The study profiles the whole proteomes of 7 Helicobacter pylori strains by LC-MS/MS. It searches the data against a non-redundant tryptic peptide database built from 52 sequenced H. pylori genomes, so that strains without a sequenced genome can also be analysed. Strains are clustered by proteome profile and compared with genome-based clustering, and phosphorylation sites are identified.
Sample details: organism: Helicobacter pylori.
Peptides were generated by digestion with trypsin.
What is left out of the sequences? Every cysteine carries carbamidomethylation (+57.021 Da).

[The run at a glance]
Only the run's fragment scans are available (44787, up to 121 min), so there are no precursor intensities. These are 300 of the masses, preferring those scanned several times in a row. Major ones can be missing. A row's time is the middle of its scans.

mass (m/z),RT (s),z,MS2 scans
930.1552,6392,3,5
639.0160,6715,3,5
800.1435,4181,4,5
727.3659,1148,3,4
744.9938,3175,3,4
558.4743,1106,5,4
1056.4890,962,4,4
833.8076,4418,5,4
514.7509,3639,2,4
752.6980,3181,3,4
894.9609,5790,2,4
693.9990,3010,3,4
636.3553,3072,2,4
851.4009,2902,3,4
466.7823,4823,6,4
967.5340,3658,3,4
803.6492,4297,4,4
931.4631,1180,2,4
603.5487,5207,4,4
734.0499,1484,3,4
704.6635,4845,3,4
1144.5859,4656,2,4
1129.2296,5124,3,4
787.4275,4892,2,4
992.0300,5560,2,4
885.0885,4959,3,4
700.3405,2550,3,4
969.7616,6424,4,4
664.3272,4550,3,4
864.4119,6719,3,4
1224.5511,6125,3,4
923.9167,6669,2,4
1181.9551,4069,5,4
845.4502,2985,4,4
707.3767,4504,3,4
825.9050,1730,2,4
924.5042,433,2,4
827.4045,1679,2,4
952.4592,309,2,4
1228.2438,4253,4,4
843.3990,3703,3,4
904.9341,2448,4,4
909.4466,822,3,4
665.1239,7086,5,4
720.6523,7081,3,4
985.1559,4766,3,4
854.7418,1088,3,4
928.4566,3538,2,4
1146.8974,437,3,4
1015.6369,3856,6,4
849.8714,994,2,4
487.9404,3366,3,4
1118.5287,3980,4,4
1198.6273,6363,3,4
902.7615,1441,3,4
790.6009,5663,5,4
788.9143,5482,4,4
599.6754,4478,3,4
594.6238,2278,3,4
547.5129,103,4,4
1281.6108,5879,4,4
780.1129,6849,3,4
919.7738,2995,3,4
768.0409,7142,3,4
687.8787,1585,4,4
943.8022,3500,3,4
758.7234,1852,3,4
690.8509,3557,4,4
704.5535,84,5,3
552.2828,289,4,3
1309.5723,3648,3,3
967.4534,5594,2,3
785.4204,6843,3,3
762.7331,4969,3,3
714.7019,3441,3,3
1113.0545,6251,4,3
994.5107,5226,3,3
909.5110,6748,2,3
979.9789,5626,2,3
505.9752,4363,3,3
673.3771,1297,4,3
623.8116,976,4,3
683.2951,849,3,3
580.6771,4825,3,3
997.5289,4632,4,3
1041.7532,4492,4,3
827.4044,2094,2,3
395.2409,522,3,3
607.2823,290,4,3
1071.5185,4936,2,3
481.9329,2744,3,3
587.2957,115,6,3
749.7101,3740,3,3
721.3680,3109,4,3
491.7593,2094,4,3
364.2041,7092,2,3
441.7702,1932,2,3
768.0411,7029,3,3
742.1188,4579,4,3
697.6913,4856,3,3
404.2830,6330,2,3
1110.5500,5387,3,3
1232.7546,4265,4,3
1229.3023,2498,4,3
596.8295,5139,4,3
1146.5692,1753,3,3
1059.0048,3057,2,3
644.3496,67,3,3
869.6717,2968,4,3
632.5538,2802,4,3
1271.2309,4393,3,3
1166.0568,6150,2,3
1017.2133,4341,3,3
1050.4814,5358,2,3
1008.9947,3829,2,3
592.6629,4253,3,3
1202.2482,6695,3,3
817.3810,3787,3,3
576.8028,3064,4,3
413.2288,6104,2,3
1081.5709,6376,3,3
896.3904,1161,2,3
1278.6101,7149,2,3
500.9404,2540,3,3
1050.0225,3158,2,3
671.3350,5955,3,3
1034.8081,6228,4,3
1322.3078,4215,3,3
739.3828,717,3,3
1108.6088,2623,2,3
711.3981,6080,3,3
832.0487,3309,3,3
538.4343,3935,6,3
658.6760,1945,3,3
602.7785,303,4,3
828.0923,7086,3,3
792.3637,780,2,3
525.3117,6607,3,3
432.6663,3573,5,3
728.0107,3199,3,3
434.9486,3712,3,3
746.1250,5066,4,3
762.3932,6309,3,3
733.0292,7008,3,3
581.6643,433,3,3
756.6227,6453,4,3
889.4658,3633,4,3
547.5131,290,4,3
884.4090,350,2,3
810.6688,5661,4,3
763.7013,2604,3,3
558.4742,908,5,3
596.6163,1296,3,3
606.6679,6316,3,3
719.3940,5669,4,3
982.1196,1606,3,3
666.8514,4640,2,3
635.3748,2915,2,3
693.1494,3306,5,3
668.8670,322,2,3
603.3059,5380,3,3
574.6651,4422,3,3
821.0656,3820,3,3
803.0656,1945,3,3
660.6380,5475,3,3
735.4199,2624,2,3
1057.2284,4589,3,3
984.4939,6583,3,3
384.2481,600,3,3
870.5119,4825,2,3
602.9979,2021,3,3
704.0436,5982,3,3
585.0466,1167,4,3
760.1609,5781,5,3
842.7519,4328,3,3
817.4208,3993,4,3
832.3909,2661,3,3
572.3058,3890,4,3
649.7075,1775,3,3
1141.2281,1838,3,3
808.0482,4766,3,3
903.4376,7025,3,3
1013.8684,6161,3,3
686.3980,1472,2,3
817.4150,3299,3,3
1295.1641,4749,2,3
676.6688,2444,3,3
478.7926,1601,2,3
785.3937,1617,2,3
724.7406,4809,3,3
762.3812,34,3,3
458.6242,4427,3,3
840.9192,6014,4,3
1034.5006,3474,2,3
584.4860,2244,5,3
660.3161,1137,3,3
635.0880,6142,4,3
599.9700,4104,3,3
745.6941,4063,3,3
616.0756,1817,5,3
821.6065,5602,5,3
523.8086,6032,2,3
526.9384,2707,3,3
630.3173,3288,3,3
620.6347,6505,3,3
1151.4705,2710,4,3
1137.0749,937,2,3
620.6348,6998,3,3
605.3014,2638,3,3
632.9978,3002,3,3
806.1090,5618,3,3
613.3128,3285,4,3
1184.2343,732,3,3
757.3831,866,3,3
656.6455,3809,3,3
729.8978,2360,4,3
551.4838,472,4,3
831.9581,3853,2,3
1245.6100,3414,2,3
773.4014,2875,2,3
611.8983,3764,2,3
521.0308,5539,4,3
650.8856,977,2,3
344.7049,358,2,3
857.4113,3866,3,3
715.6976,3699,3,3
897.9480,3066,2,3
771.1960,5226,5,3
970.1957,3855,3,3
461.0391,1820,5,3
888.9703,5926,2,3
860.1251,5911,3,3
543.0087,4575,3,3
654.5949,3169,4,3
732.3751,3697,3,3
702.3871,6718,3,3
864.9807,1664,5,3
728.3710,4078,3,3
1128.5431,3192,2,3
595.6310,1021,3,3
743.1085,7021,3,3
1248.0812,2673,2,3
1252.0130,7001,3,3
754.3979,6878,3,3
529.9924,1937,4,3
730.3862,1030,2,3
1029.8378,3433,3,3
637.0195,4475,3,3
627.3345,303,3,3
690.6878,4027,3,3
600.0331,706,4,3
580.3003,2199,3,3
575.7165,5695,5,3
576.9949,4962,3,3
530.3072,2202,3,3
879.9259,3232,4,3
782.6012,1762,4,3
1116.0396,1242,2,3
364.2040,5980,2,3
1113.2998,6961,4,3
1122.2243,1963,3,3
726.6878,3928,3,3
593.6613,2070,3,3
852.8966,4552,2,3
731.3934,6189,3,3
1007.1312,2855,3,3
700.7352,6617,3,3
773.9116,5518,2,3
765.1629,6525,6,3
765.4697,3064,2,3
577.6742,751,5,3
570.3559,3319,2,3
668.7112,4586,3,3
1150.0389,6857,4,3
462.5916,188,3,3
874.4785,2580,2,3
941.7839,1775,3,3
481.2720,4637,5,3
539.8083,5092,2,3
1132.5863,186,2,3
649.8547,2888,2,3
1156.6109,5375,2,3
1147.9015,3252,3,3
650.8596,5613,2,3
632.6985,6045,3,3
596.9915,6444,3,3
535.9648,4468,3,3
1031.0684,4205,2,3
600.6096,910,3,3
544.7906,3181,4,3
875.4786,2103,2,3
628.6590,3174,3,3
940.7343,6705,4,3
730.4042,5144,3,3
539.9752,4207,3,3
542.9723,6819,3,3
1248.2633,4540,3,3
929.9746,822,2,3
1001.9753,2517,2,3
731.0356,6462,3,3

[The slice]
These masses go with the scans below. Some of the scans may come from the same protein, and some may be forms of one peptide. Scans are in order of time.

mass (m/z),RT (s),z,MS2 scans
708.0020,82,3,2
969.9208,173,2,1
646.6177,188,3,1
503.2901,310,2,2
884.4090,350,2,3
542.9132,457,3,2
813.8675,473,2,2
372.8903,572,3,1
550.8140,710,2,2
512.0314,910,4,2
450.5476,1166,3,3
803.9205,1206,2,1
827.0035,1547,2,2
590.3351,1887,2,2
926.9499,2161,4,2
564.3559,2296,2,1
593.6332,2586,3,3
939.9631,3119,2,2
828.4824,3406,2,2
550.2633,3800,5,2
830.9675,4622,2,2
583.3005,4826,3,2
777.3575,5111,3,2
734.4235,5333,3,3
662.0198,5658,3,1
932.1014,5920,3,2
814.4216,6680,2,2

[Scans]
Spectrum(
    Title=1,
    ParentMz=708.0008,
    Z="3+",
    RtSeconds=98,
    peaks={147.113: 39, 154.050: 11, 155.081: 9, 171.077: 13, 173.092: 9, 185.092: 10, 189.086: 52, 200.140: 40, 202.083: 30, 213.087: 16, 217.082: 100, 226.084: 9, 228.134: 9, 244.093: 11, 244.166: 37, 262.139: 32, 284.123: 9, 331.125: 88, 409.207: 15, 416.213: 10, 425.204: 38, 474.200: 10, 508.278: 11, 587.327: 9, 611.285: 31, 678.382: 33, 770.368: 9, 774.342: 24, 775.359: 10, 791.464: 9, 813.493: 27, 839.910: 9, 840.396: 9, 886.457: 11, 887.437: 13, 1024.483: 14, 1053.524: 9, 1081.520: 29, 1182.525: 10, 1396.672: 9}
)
Proposed sequence: SENLPDANSLGHIYWYDK 0.99
Annotated peaks: 147.113 is y1 | 185.092 is internal PD-CO | 189.086 is a2 | 200.140 is internal NL-CO | 202.083 is internal NS | 213.087 is internal PD | 217.082 is b2 | 226.084 is internal EN-H2O | 228.134 is internal NL | 244.093 is internal EN | 262.139 is y2 | 284.123 is internal PDA | 331.125 is b3 | 425.204 is y3 | 611.285 is y4 | 774.342 is y5 | 839.910 is y14++ | 840.396 is b15-H2O++ | 887.437 is y6 | 1024.483 is y7 | 1081.520 is y8

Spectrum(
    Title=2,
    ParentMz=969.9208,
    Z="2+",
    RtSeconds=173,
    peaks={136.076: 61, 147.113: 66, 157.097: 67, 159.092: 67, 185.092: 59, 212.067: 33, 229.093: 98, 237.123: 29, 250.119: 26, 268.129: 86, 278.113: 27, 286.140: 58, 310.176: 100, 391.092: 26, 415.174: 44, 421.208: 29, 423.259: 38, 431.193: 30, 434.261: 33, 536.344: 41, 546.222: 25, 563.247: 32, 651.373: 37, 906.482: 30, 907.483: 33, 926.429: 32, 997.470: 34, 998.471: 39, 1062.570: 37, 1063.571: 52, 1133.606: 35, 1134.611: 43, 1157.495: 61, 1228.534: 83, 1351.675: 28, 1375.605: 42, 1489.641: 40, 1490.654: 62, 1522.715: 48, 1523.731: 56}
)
Proposed sequence: SPTYNFACACDDLLYK via the M+1 peak 0.85
Annotated peaks: 136.076 is Y immonium | 147.113 is y1 | 157.097 is a2 | 185.092 is b2 | 250.119 is internal YN-CO | 268.129 is b3-H2O | 278.113 is internal YN | 286.140 is b3 | 310.176 is y2 | 391.092 is internal CDD | 423.259 is y3 | 431.193 is b4-H2O | 536.344 is y4 | 546.222 is b5-NH3 | 563.247 is b5 | 651.373 is y5 | 926.429 is y7 | 997.470 is y8 | 998.471 is y8 iso1 | 1157.495 is y9 | 1228.534 is y10 | 1375.605 is y11 | 1489.641 is y12 | 1490.654 is y12 iso1

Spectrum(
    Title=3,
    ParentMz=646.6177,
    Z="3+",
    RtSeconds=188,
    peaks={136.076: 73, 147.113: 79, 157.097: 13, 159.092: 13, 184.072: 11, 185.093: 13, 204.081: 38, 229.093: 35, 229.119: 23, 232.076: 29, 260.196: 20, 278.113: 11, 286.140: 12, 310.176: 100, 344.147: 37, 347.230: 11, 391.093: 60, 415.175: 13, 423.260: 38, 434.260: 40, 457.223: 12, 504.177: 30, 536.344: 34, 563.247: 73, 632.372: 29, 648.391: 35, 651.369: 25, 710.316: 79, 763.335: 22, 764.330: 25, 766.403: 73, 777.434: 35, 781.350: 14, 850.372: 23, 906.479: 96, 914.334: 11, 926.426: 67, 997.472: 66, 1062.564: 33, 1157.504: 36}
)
Proposed sequence: SPTYNFACACDDLLYK 0.99
Annotated peaks: 136.076 is Y immonium | 147.113 is y1 | 157.097 is a2 | 185.093 is b2 | 204.081 is internal AC-CO | 229.119 is internal DL | 232.076 is internal AC | 278.113 is internal YN | 286.140 is b3 | 310.176 is y2 | 344.147 is internal DDL | 391.093 is internal CDD | 423.260 is y3 | 457.223 is internal DDLL | 504.177 is internal CDDL | 536.344 is y4 | 563.247 is b5 | 651.369 is y5 | 710.316 is b6 | 763.335 is b7-H2O | 764.330 is b7-NH3 | 766.403 is y6 | 781.350 is b7 | 926.426 is y7 | 997.472 is y8 | 1157.504 is y9

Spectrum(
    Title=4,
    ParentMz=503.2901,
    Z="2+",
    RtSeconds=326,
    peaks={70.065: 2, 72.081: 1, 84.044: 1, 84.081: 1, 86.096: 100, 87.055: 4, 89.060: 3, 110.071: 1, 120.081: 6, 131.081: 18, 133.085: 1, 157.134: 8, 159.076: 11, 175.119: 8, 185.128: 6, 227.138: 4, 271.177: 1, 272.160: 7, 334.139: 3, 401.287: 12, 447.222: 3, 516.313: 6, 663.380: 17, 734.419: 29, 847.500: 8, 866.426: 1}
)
Proposed sequence: SAIAFDLLR 0.99
Annotated peaks: 86.096 is L/I immonium | 120.081 is F immonium | 131.081 is a2 | 157.134 is internal AI-CO | 159.076 is b2 | 175.119 is y1 | 185.128 is internal AI | 271.177 is y2-NH3 | 272.160 is b3 | 334.139 is internal AFD | 401.287 is y3 | 447.222 is internal IAFD | 516.313 is y4 | 663.380 is y5 | 734.419 is y6 | 847.500 is y7

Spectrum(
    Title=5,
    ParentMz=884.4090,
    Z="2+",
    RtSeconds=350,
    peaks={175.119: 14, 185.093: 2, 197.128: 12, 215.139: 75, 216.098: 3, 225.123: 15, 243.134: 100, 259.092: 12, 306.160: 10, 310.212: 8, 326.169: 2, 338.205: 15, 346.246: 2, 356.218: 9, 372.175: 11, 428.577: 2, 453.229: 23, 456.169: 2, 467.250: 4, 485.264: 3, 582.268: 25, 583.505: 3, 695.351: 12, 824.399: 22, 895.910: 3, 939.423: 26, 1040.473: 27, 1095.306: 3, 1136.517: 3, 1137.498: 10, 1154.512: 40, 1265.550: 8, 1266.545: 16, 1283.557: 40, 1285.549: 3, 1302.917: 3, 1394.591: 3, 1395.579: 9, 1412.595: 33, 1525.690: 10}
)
Proposed sequence: ELLEENTDEIEFMR 0.99
Annotated peaks: 175.119 is y1 | 215.139 is a2 | 216.098 is internal NT | 225.123 is b2-H2O | 243.134 is b2 | 259.092 is internal EE | 306.160 is y2 | 338.205 is b3-H2O | 356.218 is b3 | 372.175 is internal LEE | 453.229 is y3 | 467.250 is b4-H2O | 485.264 is b4 | 582.268 is y4 | 695.351 is y5 | 824.399 is y6 | 939.423 is y7 | 1040.473 is y8 | 1136.517 is y9-H2O | 1137.498 is y9-NH3 | 1154.512 is y9 | 1265.550 is y10-H2O | 1266.545 is y10-NH3 | 1283.557 is y10 | 1394.591 is y11-H2O | 1395.579 is y11-NH3 | 1412.595 is y11 | 1525.690 is y12

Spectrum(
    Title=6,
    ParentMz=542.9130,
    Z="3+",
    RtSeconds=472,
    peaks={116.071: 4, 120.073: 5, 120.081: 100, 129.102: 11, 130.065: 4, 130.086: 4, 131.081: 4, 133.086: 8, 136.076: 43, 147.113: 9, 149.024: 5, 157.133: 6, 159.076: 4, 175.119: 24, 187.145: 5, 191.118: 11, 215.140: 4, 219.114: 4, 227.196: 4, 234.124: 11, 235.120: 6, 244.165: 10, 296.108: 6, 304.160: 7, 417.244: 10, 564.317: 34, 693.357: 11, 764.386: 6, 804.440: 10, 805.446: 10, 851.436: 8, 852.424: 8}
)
Proposed sequence: AFYCYASAEFLER 0.99
Annotated peaks: 120.081 is F immonium | 131.081 is internal AS-CO | 136.076 is Y immonium | 159.076 is internal AS | 175.119 is y1 | 191.118 is a2 | 219.114 is b2 | 304.160 is y2 | 417.244 is y3 | 564.317 is y4 | 693.357 is y5 | 764.386 is y6 | 851.436 is y7

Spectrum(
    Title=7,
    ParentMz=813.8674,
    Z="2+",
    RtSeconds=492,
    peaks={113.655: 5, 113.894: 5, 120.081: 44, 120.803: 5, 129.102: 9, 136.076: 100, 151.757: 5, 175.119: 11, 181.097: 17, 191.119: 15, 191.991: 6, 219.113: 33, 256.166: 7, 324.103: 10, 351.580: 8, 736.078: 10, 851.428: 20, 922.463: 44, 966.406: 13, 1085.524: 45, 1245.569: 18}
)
Same neutral mass as scan 6, at another charge and at about the same time. Recurring here: that scan's b2, y1 and y7.
Proposed sequence: AFYCYASAEFLER 0.99
Annotated peaks: 120.081 is F immonium | 136.076 is Y immonium | 175.119 is y1 | 191.119 is a2 | 219.113 is b2 | 324.103 is internal YC | 851.428 is y7 | 922.463 is y8 | 1085.524 is y9 | 1245.569 is y10

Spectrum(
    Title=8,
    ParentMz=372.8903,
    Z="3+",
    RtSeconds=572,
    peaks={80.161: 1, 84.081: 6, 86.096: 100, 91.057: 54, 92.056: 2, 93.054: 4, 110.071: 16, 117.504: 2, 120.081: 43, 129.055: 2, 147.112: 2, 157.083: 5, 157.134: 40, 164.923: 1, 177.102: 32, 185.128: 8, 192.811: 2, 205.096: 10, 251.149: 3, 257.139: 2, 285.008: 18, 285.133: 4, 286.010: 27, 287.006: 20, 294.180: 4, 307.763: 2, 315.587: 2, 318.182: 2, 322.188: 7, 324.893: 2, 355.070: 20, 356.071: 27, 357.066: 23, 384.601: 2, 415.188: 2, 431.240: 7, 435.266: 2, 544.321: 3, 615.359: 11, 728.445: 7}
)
Proposed sequence: ALGFLALHFK 0.99
Annotated peaks: 84.081 is K-NH3 immonium | 86.096 is L/I immonium | 110.071 is H immonium | 120.081 is F immonium | 147.112 is y1 | 157.134 is a2 | 177.102 is internal GF-CO | 185.128 is b2 | 205.096 is internal GF | 251.149 is internal LH | 257.139 is internal HF-CO | 285.133 is internal HF | 294.180 is y2 | 318.182 is internal LGF | 322.188 is internal ALH | 431.240 is y3 | 435.266 is internal LALH | 544.321 is y4 | 615.359 is y5 | 728.445 is y6

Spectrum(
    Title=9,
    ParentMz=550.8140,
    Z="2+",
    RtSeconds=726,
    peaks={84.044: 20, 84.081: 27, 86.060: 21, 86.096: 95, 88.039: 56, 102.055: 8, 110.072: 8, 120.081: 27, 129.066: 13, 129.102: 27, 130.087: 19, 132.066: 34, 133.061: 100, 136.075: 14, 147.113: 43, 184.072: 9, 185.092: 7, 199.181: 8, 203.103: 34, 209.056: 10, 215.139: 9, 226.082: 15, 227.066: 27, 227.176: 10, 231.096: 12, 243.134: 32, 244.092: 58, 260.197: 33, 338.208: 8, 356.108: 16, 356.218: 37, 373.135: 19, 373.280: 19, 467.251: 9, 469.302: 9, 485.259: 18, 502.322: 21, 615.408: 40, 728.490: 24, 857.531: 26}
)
Proposed sequence: DQEILEILK 0.99
Annotated peaks: 84.044 is E-H2O immonium | 84.081 is K-NH3 immonium | 86.096 is L/I immonium | 88.039 is a1 | 102.055 is E immonium | 129.102 is y1-H2O | 130.087 is y1-NH3 | 147.113 is y1 | 199.181 is internal IL-CO | 215.139 is internal EI-CO | 226.082 is b2-H2O | 227.066 is b2-NH3 | 227.176 is internal IL | 243.134 is internal EI | 244.092 is b2 | 260.197 is y2 | 338.208 is internal EIL-H2O | 356.108 is b3-NH3 | 356.218 is internal EIL | 373.135 is b3 | 373.280 is y3 | 469.302 is internal ILEI | 485.259 is internal EILE | 502.322 is y4 | 615.408 is y5 | 728.490 is y6 | 857.531 is y7

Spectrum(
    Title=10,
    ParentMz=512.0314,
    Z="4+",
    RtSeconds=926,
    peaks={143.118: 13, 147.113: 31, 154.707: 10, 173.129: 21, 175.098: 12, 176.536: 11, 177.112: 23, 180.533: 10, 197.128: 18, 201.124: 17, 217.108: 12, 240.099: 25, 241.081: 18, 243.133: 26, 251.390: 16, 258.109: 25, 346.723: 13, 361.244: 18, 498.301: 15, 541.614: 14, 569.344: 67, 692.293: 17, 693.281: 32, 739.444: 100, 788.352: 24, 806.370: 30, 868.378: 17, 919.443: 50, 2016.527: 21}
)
Proposed sequence: QEIDHSLLEQLGIAHTLK 0.90
Annotated peaks: 147.113 is y1 | 173.129 is internal SL-CO | 201.124 is internal SL | 240.099 is b2-H2O | 241.081 is b2-NH3 | 243.133 is internal EI | 258.109 is b2 | 361.244 is y3 | 498.301 is y4 | 569.344 is y5 | 692.293 is b6-H2O | 693.281 is b6-NH3 | 739.444 is y7 | 806.370 is b7-NH3 | 919.443 is b8-NH3

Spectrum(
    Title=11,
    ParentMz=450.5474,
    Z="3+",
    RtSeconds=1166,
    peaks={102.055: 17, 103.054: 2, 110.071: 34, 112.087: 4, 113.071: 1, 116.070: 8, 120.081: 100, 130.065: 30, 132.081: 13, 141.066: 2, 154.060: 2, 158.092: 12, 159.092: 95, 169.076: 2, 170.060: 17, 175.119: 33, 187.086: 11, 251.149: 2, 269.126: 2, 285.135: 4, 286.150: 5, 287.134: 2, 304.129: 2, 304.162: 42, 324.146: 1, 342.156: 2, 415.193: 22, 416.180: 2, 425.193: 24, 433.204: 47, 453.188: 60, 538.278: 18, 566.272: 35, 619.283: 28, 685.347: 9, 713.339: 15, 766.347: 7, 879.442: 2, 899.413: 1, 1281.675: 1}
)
Proposed sequence: EGFHLFWEER 0.99
Annotated peaks: 102.055 is a1 | 110.071 is H immonium | 112.087 is R-NH3 immonium | 120.081 is F immonium | 158.092 is y1-NH3 | 159.092 is W immonium | 175.119 is y1 | 251.149 is internal HL | 285.135 is internal FH | 286.150 is y2-H2O | 287.134 is y2-NH3 | 304.162 is y2 | 342.156 is internal GFH | 415.193 is y3-H2O | 416.180 is y3-NH3 | 433.204 is y3 | 453.188 is b4-H2O | 566.272 is b5-H2O | 619.283 is y4 | 713.339 is b6-H2O | 766.347 is y5 | 879.442 is y6 | 899.413 is b7-H2O

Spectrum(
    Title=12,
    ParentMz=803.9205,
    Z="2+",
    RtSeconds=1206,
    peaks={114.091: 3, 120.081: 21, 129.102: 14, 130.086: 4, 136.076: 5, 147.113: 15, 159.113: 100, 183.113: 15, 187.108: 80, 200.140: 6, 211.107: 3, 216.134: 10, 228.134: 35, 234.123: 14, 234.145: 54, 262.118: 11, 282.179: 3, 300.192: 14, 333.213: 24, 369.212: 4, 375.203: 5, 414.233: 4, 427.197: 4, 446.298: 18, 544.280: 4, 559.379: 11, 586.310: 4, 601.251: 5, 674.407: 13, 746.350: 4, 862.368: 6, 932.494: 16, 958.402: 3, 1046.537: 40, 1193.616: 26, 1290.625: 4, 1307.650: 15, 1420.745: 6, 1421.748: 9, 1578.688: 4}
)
Proposed sequence: SVLNFNEEDLLVSK 0.99
Annotated peaks: 120.081 is F immonium | 129.102 is y1-H2O | 130.086 is y1-NH3 | 147.113 is y1 | 159.113 is a2 | 187.108 is b2 | 200.140 is internal LN-CO | 216.134 is y2-H2O | 228.134 is internal LN | 234.123 is internal NF-CO | 234.145 is y2 | 262.118 is internal NF | 282.179 is b3-H2O | 300.192 is b3 | 333.213 is y3 | 375.203 is internal LNF | 414.233 is b4 | 446.298 is y4 | 544.280 is b5-NH3 | 559.379 is y5 | 674.407 is y6 | 932.494 is y8 | 1046.537 is y9 | 1193.616 is y10 | 1290.625 is y11-NH3 | 1307.650 is y11 | 1420.745 is y12 | 1421.748 is y12 iso1

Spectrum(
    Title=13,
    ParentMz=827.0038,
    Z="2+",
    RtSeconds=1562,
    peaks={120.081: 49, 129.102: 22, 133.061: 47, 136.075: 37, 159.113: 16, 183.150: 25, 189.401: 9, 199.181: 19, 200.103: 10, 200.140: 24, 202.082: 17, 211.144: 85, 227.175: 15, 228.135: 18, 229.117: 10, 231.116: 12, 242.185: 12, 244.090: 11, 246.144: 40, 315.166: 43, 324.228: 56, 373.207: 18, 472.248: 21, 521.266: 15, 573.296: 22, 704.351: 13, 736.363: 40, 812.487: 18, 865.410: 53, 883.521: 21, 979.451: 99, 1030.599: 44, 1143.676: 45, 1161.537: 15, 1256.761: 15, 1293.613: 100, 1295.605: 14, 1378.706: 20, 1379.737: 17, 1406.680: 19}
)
Proposed sequence: SVPLILFAPTLKPEK 0.90
Annotated peaks: 120.081 is F immonium | 129.102 is y1-H2O | 159.113 is a2 | 373.207 is y3 | 812.487 is y7 | 883.521 is y8 | 1030.599 is y9 | 1143.676 is y10 | 1256.761 is y11

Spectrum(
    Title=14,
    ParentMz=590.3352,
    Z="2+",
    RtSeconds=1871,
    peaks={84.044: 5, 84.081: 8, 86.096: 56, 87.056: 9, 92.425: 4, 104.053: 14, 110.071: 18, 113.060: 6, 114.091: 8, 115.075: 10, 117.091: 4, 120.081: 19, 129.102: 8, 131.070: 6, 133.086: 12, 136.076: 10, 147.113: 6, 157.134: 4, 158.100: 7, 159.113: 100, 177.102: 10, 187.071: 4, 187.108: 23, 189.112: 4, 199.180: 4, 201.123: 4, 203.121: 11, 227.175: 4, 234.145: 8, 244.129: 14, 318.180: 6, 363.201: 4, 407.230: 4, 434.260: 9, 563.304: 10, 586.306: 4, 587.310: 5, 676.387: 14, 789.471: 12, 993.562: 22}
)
Proposed sequence: SVGFLLESLSK 0.99
Annotated peaks: 84.044 is E-H2O immonium | 84.081 is K-NH3 immonium | 86.096 is L/I immonium | 120.081 is F immonium | 129.102 is y1-H2O | 147.113 is y1 | 159.113 is a2 | 187.108 is b2 | 199.180 is internal LL-CO | 201.123 is internal SL | 227.175 is internal LL | 234.145 is y2 | 244.129 is b3 | 318.180 is internal GFL | 434.260 is y4 | 563.304 is y5 | 676.387 is y6 | 789.471 is y7 | 993.562 is y9

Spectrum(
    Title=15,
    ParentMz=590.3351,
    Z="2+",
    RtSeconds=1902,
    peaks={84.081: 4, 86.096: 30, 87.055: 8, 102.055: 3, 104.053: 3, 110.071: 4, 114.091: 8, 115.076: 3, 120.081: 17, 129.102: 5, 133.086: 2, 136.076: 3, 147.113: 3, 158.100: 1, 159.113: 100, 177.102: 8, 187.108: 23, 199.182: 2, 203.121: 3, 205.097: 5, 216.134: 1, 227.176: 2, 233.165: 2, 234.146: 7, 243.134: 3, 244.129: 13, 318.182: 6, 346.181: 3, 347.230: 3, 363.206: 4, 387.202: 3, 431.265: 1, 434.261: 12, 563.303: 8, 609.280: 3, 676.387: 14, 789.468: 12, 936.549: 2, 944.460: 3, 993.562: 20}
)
The same precursor as scan 14. The peaks in common include scan 14's b3, y1, y2, y4, y5, y6, y7 and y9.
Proposed sequence: SVGFLLESLSK 0.99
Annotated peaks: 84.081 is K-NH3 immonium | 86.096 is L/I immonium | 102.055 is E immonium | 120.081 is F immonium | 129.102 is y1-H2O | 147.113 is y1 | 159.113 is a2 | 177.102 is internal GF-CO | 187.108 is b2 | 199.182 is internal LL-CO | 205.097 is internal GF | 216.134 is a3 | 227.176 is internal LL | 234.146 is y2 | 243.134 is internal LE | 244.129 is b3 | 318.182 is internal GFL | 347.230 is y3 | 431.265 is internal GFLL | 434.261 is y4 | 563.303 is y5 | 676.387 is y6 | 789.468 is y7 | 993.562 is y9

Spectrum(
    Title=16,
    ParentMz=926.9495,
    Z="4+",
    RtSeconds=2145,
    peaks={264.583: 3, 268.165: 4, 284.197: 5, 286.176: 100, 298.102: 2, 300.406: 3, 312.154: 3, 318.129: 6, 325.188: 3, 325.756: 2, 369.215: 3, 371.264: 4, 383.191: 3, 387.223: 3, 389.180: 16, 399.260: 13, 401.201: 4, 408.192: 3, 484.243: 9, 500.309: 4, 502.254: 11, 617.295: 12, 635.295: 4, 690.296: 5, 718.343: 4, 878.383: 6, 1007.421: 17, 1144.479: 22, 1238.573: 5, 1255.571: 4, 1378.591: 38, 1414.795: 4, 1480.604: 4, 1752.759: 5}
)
Proposed sequence: TLALTDTPYQIDIHAGGADLLFPHHENEACQTR 0.90
Annotated peaks: 268.165 is b3-H2O | 286.176 is b3 | 318.129 is internal TDT | 371.264 is a4 | 389.180 is internal PYQ | 399.260 is b4 | 401.201 is internal ALTD | 500.309 is b5 | 617.295 is internal PYQID | 635.295 is y5 | 878.383 is y7 | 1007.421 is y8 | 1144.479 is y9 | 1378.591 is y11

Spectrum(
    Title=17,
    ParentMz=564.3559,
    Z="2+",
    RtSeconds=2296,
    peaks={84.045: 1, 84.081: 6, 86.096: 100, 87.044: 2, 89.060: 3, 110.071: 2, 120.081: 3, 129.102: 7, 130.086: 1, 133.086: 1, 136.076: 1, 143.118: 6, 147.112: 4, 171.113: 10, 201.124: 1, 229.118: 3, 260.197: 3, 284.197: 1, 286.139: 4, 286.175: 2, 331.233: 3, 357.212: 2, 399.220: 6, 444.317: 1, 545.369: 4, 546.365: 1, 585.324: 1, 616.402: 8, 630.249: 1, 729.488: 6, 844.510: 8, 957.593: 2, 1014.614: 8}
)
Proposed sequence: IGLDIATLALK 0.99
Annotated peaks: 84.081 is K-NH3 immonium | 86.096 is L/I immonium | 129.102 is y1-H2O | 130.086 is y1-NH3 | 143.118 is a2 | 147.112 is y1 | 171.113 is b2 | 201.124 is internal LD-CO | 229.118 is internal LD | 260.197 is y2 | 284.197 is b3 | 286.139 is internal GLD | 286.175 is internal IAT | 331.233 is y3 | 357.212 is internal ATLA | 399.220 is b4 | 444.317 is y4 | 545.369 is y5 | 546.365 is y5 iso1 | 616.402 is y6 | 729.488 is y7 | 844.510 is y8 | 957.593 is y9 | 1014.614 is y10

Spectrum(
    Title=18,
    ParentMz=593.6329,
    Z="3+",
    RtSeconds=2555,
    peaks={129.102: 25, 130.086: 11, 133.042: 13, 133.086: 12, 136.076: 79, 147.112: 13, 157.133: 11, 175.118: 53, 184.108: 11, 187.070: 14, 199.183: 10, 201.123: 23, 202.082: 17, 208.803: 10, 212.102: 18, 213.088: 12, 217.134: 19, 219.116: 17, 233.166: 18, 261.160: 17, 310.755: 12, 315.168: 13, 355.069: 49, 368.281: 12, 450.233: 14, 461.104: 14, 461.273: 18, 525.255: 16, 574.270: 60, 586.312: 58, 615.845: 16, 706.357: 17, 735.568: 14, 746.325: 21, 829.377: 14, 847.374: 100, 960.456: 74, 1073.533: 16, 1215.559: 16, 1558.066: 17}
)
Proposed sequence: FPNSLFIITGDHFDR 0.99
Annotated peaks: 175.118 is y1 | 184.108 is internal PN-CO | 201.123 is internal SL | 202.082 is internal NS | 212.102 is internal PN | 217.134 is a2 | 219.116 is y3++ | 233.166 is internal LF-CO | 261.160 is internal LF | 315.168 is internal NSL | 461.273 is internal SLFI | 574.270 is y4 | 706.357 is b6 | 746.325 is y6 | 829.377 is y7-H2O | 847.374 is y7 | 960.456 is y8 | 1073.533 is y9

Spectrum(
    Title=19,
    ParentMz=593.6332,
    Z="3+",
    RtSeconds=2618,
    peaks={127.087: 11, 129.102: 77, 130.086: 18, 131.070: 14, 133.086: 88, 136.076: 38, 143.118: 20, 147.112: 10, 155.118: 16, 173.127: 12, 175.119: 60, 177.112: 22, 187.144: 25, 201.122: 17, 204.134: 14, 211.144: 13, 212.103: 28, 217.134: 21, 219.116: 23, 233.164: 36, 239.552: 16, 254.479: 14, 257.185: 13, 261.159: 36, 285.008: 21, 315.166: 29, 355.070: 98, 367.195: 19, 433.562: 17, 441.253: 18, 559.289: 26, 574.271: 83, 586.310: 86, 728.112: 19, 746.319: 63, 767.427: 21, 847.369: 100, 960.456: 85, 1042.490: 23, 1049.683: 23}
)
The same precursor as scan 18. Recurring here: scan 18's y1, y4, y6, y7 and y8.
Proposed sequence: FPNSLFIITGDHFDR 0.99
Annotated peaks: 175.119 is y1 | 217.134 is a2 | 315.166 is internal NSL | 559.289 is b5 | 574.271 is y4 | 746.319 is y6 | 847.369 is y7 | 960.456 is y8

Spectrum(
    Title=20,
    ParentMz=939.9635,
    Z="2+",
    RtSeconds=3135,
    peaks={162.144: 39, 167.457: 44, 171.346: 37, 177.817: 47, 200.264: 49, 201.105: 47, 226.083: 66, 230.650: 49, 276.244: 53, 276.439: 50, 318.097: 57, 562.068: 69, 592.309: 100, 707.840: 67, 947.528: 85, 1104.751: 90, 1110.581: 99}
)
Proposed sequence: ENPSNNLYELLTQTSR 0.60
Annotated peaks: 226.083 is b2-H2O | 592.309 is y5 | 947.528 is y8 | 1110.581 is y9

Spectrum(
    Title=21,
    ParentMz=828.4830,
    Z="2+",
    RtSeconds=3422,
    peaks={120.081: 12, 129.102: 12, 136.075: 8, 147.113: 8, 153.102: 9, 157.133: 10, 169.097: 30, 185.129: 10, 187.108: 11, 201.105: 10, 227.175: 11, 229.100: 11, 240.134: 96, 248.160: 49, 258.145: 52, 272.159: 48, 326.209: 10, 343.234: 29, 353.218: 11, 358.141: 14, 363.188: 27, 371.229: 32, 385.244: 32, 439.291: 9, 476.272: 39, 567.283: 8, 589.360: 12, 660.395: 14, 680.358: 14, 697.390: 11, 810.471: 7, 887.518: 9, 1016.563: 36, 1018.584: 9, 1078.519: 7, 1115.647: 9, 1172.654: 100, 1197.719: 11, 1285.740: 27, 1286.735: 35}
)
Proposed sequence: VSALLGVENLAIIDTK 0.99
Annotated peaks: 129.102 is y1-H2O | 147.113 is y1 | 157.133 is internal AL-CO | 169.097 is b2-H2O | 185.129 is internal AL | 187.108 is b2 | 227.175 is internal LL | 240.134 is b3-H2O | 248.160 is y2 | 258.145 is b3 | 272.159 is internal SAL | 343.234 is a4 | 353.218 is b4-H2O | 363.188 is y3 | 371.229 is b4 | 385.244 is internal SALL | 476.272 is y4 | 589.360 is y5 | 660.395 is y6 | 887.518 is y8 | 1016.563 is y9 | 1172.654 is y11 | 1285.740 is y12 | 1286.735 is y12 iso1

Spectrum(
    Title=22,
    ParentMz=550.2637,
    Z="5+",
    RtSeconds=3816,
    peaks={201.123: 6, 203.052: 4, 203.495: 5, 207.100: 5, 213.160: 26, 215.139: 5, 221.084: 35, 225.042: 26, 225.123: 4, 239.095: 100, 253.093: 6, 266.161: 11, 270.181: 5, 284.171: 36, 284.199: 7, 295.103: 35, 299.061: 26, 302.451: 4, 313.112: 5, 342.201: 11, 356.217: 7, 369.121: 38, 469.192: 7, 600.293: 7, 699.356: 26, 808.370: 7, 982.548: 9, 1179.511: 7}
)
Proposed sequence: VLELEDILGIVGSGSCCHTGNHDHK 0.90
Annotated peaks: 213.160 is b2 | 266.161 is y2-H2O | 270.181 is internal GIV | 284.171 is y2 | 284.199 is internal ILG | 342.201 is b3 | 356.217 is internal LEL | 699.356 is b6 | 808.370 is y7 | 982.548 is b9

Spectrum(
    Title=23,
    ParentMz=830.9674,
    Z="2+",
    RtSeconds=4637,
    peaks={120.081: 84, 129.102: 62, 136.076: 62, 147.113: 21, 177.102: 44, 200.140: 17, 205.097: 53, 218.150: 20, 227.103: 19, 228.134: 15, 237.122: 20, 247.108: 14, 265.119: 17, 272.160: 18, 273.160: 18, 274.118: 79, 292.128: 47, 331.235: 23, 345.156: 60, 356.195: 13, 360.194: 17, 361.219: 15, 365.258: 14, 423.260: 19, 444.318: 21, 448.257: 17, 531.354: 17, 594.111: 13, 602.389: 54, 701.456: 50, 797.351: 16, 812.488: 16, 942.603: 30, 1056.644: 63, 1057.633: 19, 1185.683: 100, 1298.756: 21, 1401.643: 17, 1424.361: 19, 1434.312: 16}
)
Proposed sequence: GFSALENLQVASILAK 0.50 or GFSALENLQVASIIAK 0.50
Mass alone cannot separate the I and L versions.
Annotated peaks (best match): 120.081 is F immonium | 129.102 is y1-H2O | 147.113 is y1 | 177.102 is a2 | 200.140 is y2-H2O | 205.097 is b2 | 218.150 is y2 | 228.134 is internal NL | 272.160 is internal SAL | 274.118 is b3-H2O | 292.128 is b3 | 331.235 is y3 | 345.156 is b4-H2O | 356.195 is internal NLQ | 444.318 is y4 | 531.354 is y5 | 602.389 is y6 | 701.456 is y7 | 812.488 is y8-NH3 | 942.603 is y9 | 1056.644 is y10 | 1057.633 is y10 iso1 | 1185.683 is y11 | 1298.756 is y12

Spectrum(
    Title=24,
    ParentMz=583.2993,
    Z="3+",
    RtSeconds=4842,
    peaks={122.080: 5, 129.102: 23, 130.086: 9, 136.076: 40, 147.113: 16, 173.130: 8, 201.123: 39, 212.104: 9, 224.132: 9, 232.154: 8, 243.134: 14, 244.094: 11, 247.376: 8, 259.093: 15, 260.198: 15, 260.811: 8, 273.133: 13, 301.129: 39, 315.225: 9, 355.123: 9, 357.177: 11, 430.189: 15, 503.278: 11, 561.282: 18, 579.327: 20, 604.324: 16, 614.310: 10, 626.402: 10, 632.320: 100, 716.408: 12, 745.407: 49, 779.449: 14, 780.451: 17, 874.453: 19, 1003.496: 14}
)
Proposed sequence: HYFLALEEIENEIK 0.99
Annotated peaks: 129.102 is y1-H2O | 130.086 is y1-NH3 | 136.076 is Y immonium | 147.113 is y1 | 243.134 is y4-H2O++ | 244.094 is internal EN | 259.093 is internal EE | 260.198 is y2 | 273.133 is a2 | 301.129 is b2 | 357.177 is internal IEN | 430.189 is b3-H2O | 503.278 is y4 | 561.282 is b4 | 604.324 is a5 | 614.310 is b5-H2O | 632.320 is b5 | 745.407 is b6 | 874.453 is b7 | 1003.496 is b8

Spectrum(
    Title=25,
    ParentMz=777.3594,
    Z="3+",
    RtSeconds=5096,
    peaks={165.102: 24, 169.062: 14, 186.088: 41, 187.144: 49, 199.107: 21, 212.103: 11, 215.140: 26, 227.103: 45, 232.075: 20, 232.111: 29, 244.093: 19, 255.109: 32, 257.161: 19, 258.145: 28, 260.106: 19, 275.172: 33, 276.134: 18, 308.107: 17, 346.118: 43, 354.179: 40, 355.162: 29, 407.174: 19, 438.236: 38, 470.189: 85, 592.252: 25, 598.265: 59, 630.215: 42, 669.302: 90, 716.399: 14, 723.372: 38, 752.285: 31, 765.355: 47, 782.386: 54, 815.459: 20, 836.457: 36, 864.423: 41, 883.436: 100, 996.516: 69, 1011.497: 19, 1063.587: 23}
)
Proposed sequence: GQCVFCPEQDLLTLACYQK 0.50 or GQCVFCPEQDILTLACYQK 0.50
Mass alone cannot separate the I and L versions.
Annotated peaks (best match): 169.062 is b2-NH3 | 186.088 is b2 | 187.144 is internal LT-CO | 199.107 is internal PE-CO | 215.140 is internal LT | 227.103 is internal PE | 232.075 is internal AC | 232.111 is internal CV-CO | 244.093 is internal QD | 257.161 is y2-H2O | 258.145 is y2-NH3 | 260.106 is internal CV | 275.172 is y2 | 308.107 is internal FC | 346.118 is b3 | 355.162 is internal PEQ | 407.174 is internal CVF | 438.236 is y3 | 470.189 is internal PEQD | 592.252 is b5 | 598.265 is y4 | 669.302 is y5 | 752.285 is b6 | 765.355 is y6-NH3 | 782.386 is y6 | 883.436 is y7 | 996.516 is y8

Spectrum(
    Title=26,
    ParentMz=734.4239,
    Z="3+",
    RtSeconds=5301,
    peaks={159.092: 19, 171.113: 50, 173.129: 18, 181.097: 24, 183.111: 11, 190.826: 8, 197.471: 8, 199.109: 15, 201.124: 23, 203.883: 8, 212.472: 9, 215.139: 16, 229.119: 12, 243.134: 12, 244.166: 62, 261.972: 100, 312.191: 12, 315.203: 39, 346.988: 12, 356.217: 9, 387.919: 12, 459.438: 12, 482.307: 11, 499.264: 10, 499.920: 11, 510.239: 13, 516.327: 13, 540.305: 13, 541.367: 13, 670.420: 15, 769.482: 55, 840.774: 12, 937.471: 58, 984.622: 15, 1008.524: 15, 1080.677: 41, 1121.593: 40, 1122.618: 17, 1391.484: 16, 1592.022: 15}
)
Proposed sequence: ISQVGSHLDIAPTIVELIAPK 0.90
Annotated peaks: 171.113 is internal PT-CO | 173.129 is a2 | 181.097 is internal PT-H2O | 183.111 is b2-H2O | 199.109 is internal PT | 201.124 is b2 | 215.139 is internal TI | 229.119 is internal LD | 243.134 is internal EL | 244.166 is y2 | 312.191 is internal PTI | 315.203 is y3 | 356.217 is internal ELI | 540.305 is internal PTIVE | 541.367 is y5 | 670.420 is y6 | 769.482 is y7 | 937.471 is b9 | 1080.677 is y10 | 1121.593 is b11

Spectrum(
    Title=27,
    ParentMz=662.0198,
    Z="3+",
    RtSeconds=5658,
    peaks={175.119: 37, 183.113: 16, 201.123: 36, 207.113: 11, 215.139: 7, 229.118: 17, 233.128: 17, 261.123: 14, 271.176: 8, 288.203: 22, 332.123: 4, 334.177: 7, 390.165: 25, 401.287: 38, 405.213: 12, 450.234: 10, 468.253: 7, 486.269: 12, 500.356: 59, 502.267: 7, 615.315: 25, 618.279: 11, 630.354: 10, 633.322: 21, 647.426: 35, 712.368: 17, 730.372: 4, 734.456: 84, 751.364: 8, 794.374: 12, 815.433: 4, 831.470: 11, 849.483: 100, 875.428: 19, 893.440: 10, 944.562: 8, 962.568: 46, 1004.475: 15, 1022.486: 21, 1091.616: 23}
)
Proposed sequence: EVKFEPYELDSFVLLR 0.99
Annotated peaks: 175.119 is y1 | 201.123 is a2 | 229.118 is b2 | 233.128 is internal PY-CO | 261.123 is internal PY | 271.176 is y2-NH3 | 288.203 is y2 | 334.177 is internal SFV | 390.165 is internal EPY | 401.287 is y3 | 405.213 is internal KFE | 486.269 is b4-H2O | 500.356 is y4 | 502.267 is internal KFEP | 615.315 is b5-H2O | 618.279 is internal PYELD | 633.322 is b5 | 647.426 is y5 | 712.368 is b6-H2O | 730.372 is b6 | 734.456 is y6 | 831.470 is y7-H2O | 849.483 is y7 | 875.428 is b7-H2O | 893.440 is b7 | 944.562 is y8-H2O | 962.568 is y8 | 1004.475 is b8-H2O | 1022.486 is b8 | 1091.616 is y9

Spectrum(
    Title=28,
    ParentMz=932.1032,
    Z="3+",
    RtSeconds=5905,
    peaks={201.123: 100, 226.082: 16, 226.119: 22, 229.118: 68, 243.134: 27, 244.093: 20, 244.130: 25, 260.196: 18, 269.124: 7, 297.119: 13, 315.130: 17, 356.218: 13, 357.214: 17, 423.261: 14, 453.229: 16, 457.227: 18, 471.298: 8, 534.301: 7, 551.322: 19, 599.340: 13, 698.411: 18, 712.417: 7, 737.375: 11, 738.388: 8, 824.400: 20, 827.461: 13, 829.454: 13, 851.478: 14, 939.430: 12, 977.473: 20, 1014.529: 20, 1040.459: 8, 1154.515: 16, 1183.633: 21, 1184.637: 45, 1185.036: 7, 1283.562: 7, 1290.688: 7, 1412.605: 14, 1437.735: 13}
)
Compared with scan 5, this peptide measures about 1026.48 Da heavier. Recurring here: scan 5's y3, y6, y7, y8, y9, y10 and y11.
Proposed sequence: ENAIDEQARELLEENTDEIEFMR 0.90
Annotated peaks: 226.082 is b2-H2O | 244.093 is b2 | 297.119 is b3-H2O | 315.130 is b3 | 356.218 is internal ELL | 453.229 is y3 | 824.400 is y6 | 939.430 is y7 | 1040.459 is y8 | 1154.515 is y9 | 1283.562 is y10 | 1412.605 is y11

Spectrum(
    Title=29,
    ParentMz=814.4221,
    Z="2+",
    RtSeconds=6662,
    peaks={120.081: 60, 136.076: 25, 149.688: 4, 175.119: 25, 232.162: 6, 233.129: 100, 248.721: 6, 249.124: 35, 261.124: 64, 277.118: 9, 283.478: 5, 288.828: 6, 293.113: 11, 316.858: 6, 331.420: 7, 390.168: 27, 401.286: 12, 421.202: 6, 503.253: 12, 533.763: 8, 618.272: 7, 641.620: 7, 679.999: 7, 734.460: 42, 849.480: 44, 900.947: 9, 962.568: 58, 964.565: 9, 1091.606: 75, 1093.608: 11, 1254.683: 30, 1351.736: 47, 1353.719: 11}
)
Compared with scan 27, the neutral mass is about 356.21 Da lighter. Shared peaks include scan 27's y1, y3, y6, y7, y8 and y9. Shifted by that mass: that scan's b5 to 277.118 (b2 here).
Proposed sequence: FEPYELDSFVLLR 0.99
Annotated peaks: 120.081 is F immonium | 136.076 is Y immonium | 175.119 is y1 | 233.129 is internal PY-CO | 249.124 is a2 | 261.124 is internal PY | 277.118 is b2 | 293.113 is internal YE | 390.168 is internal EPY | 401.286 is y3 | 503.253 is internal PYEL | 618.272 is internal PYELD | 734.460 is y6 | 849.480 is y7 | 962.568 is y8 | 1091.606 is y9 | 1254.683 is y10 | 1351.736 is y11

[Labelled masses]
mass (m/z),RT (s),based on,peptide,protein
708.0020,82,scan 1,SENLPDANSLGHIYWYDK,LTA synthase family protein (A0ABD7CCR3)
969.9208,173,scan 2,SPTYNFACACDDLLYK via the M+1 peak,a variant or close relative of gltX
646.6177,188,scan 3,SPTYNFACACDDLLYK,a variant or close relative of gltX
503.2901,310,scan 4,SAIAFDLLR,cysS
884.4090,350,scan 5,ELLEENTDEIEFMR,Competence protein (A0A1A9HD40)
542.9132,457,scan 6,AFYCYASAEFLER,gltX
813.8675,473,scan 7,AFYCYASAEFLER,gltX
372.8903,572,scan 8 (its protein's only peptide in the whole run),ALGFLALHFK,Site-2 protease family protein (A0AB37UZQ0) (rests on one peptide)
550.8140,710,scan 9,DQEILEILK,gltX
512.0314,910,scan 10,QEIDHSLLEQLGIAHTLK,ABC transporter ATP-binding protein (A0ABD7CB19)
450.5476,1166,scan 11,EGFHLFWEER,Competence protein (A0A1A9HD40)
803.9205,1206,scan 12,SVLNFNEEDLLVSK,cysS
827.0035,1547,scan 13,SVPLILFAPTLKPEK,LTA synthase family protein (A0ABD7CCR3)
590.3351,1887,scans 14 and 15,SVGFLLESLSK,algA
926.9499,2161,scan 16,TLALTDTPYQIDIHAGGADLLFPHHENEACQTR,cysS (or a close relative)
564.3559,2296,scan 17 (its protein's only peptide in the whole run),IGLDIATLALK,Helicase (A0A2A6TV99) (rests on one peptide)
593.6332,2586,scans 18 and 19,FPNSLFIITGDHFDR,LTA synthase family protein (A0ABD7CCR3)
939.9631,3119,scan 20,ENPSNNLYELLTQTSR (uncertain),"a variant or close relative of LTA synthase family protein (A0ABD7CCR3), if the peptide is right"
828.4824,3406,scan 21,VSALLGVENLAIIDTK,algA
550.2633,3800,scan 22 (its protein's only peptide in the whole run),VLELEDILGIVGSGSCCHTGNHDHK,groES (rests on one peptide)
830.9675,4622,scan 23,GFSALENLQVASILAK (I or L uncertain),ABC transporter ATP-binding protein (A0ABD7CB19)
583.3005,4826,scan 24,HYFLALEEIENEIK,a variant or close relative of algA
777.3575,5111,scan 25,GQCVFCPEQDLLTLACYQK (I or L uncertain),Glycosyltransferase family 8 protein (A0AAE7P5T4)
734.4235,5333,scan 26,ISQVGSHLDIAPTIVELIAPK,LTA synthase family protein (A0ABD7CCR3)
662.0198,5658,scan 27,EVKFEPYELDSFVLLR,a variant or close relative of gltX
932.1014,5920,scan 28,ENAIDEQARELLEENTDEIEFMR,Competence protein (A0A1A9HD40)
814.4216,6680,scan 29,FEPYELDSFVLLR,a variant or close relative of gltX

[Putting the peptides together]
- Scans 1, 13, 18, 19 and 26: 4 peptides of LTA synthase family protein (HGK51_02835, A0ABD7CCR3). These scans cover residues 491-508, 521-535 and 549-584 of its 675 residues. Scan 20 may belong here too.
- Scans 2, 3, 6, 7, 9, 27 and 29: 5 peptides of Glutamate--tRNA ligase (gltX, A0AAE7DTW0) or of its close relatives.
- Scans 4, 12 and 16: 3 peptides of Cysteine--tRNA ligase (cysS, P41259). These scans cover residues 42-50, 214-246 and 303-316 of its 465 residues. 1 of the peptides could also come from a close relative.
- Scans 5, 11 and 28: 3 peptides of Competence protein (AA977_05750, A0A1A9HD40). These scans cover residues 49-71 and 89-98 of its 183 residues.
- Scans 10 and 23: 2 peptides of ABC transporter ATP-binding protein (HGK51_00830, A0ABD7CB19). These scans cover residues 93-126 of its 213 residues.
- Scans 14, 15, 21 and 24: 3 peptides of mannose-1-phosphate guanylyltransferase (algA, A0AAD1G3B7) or of its close relatives.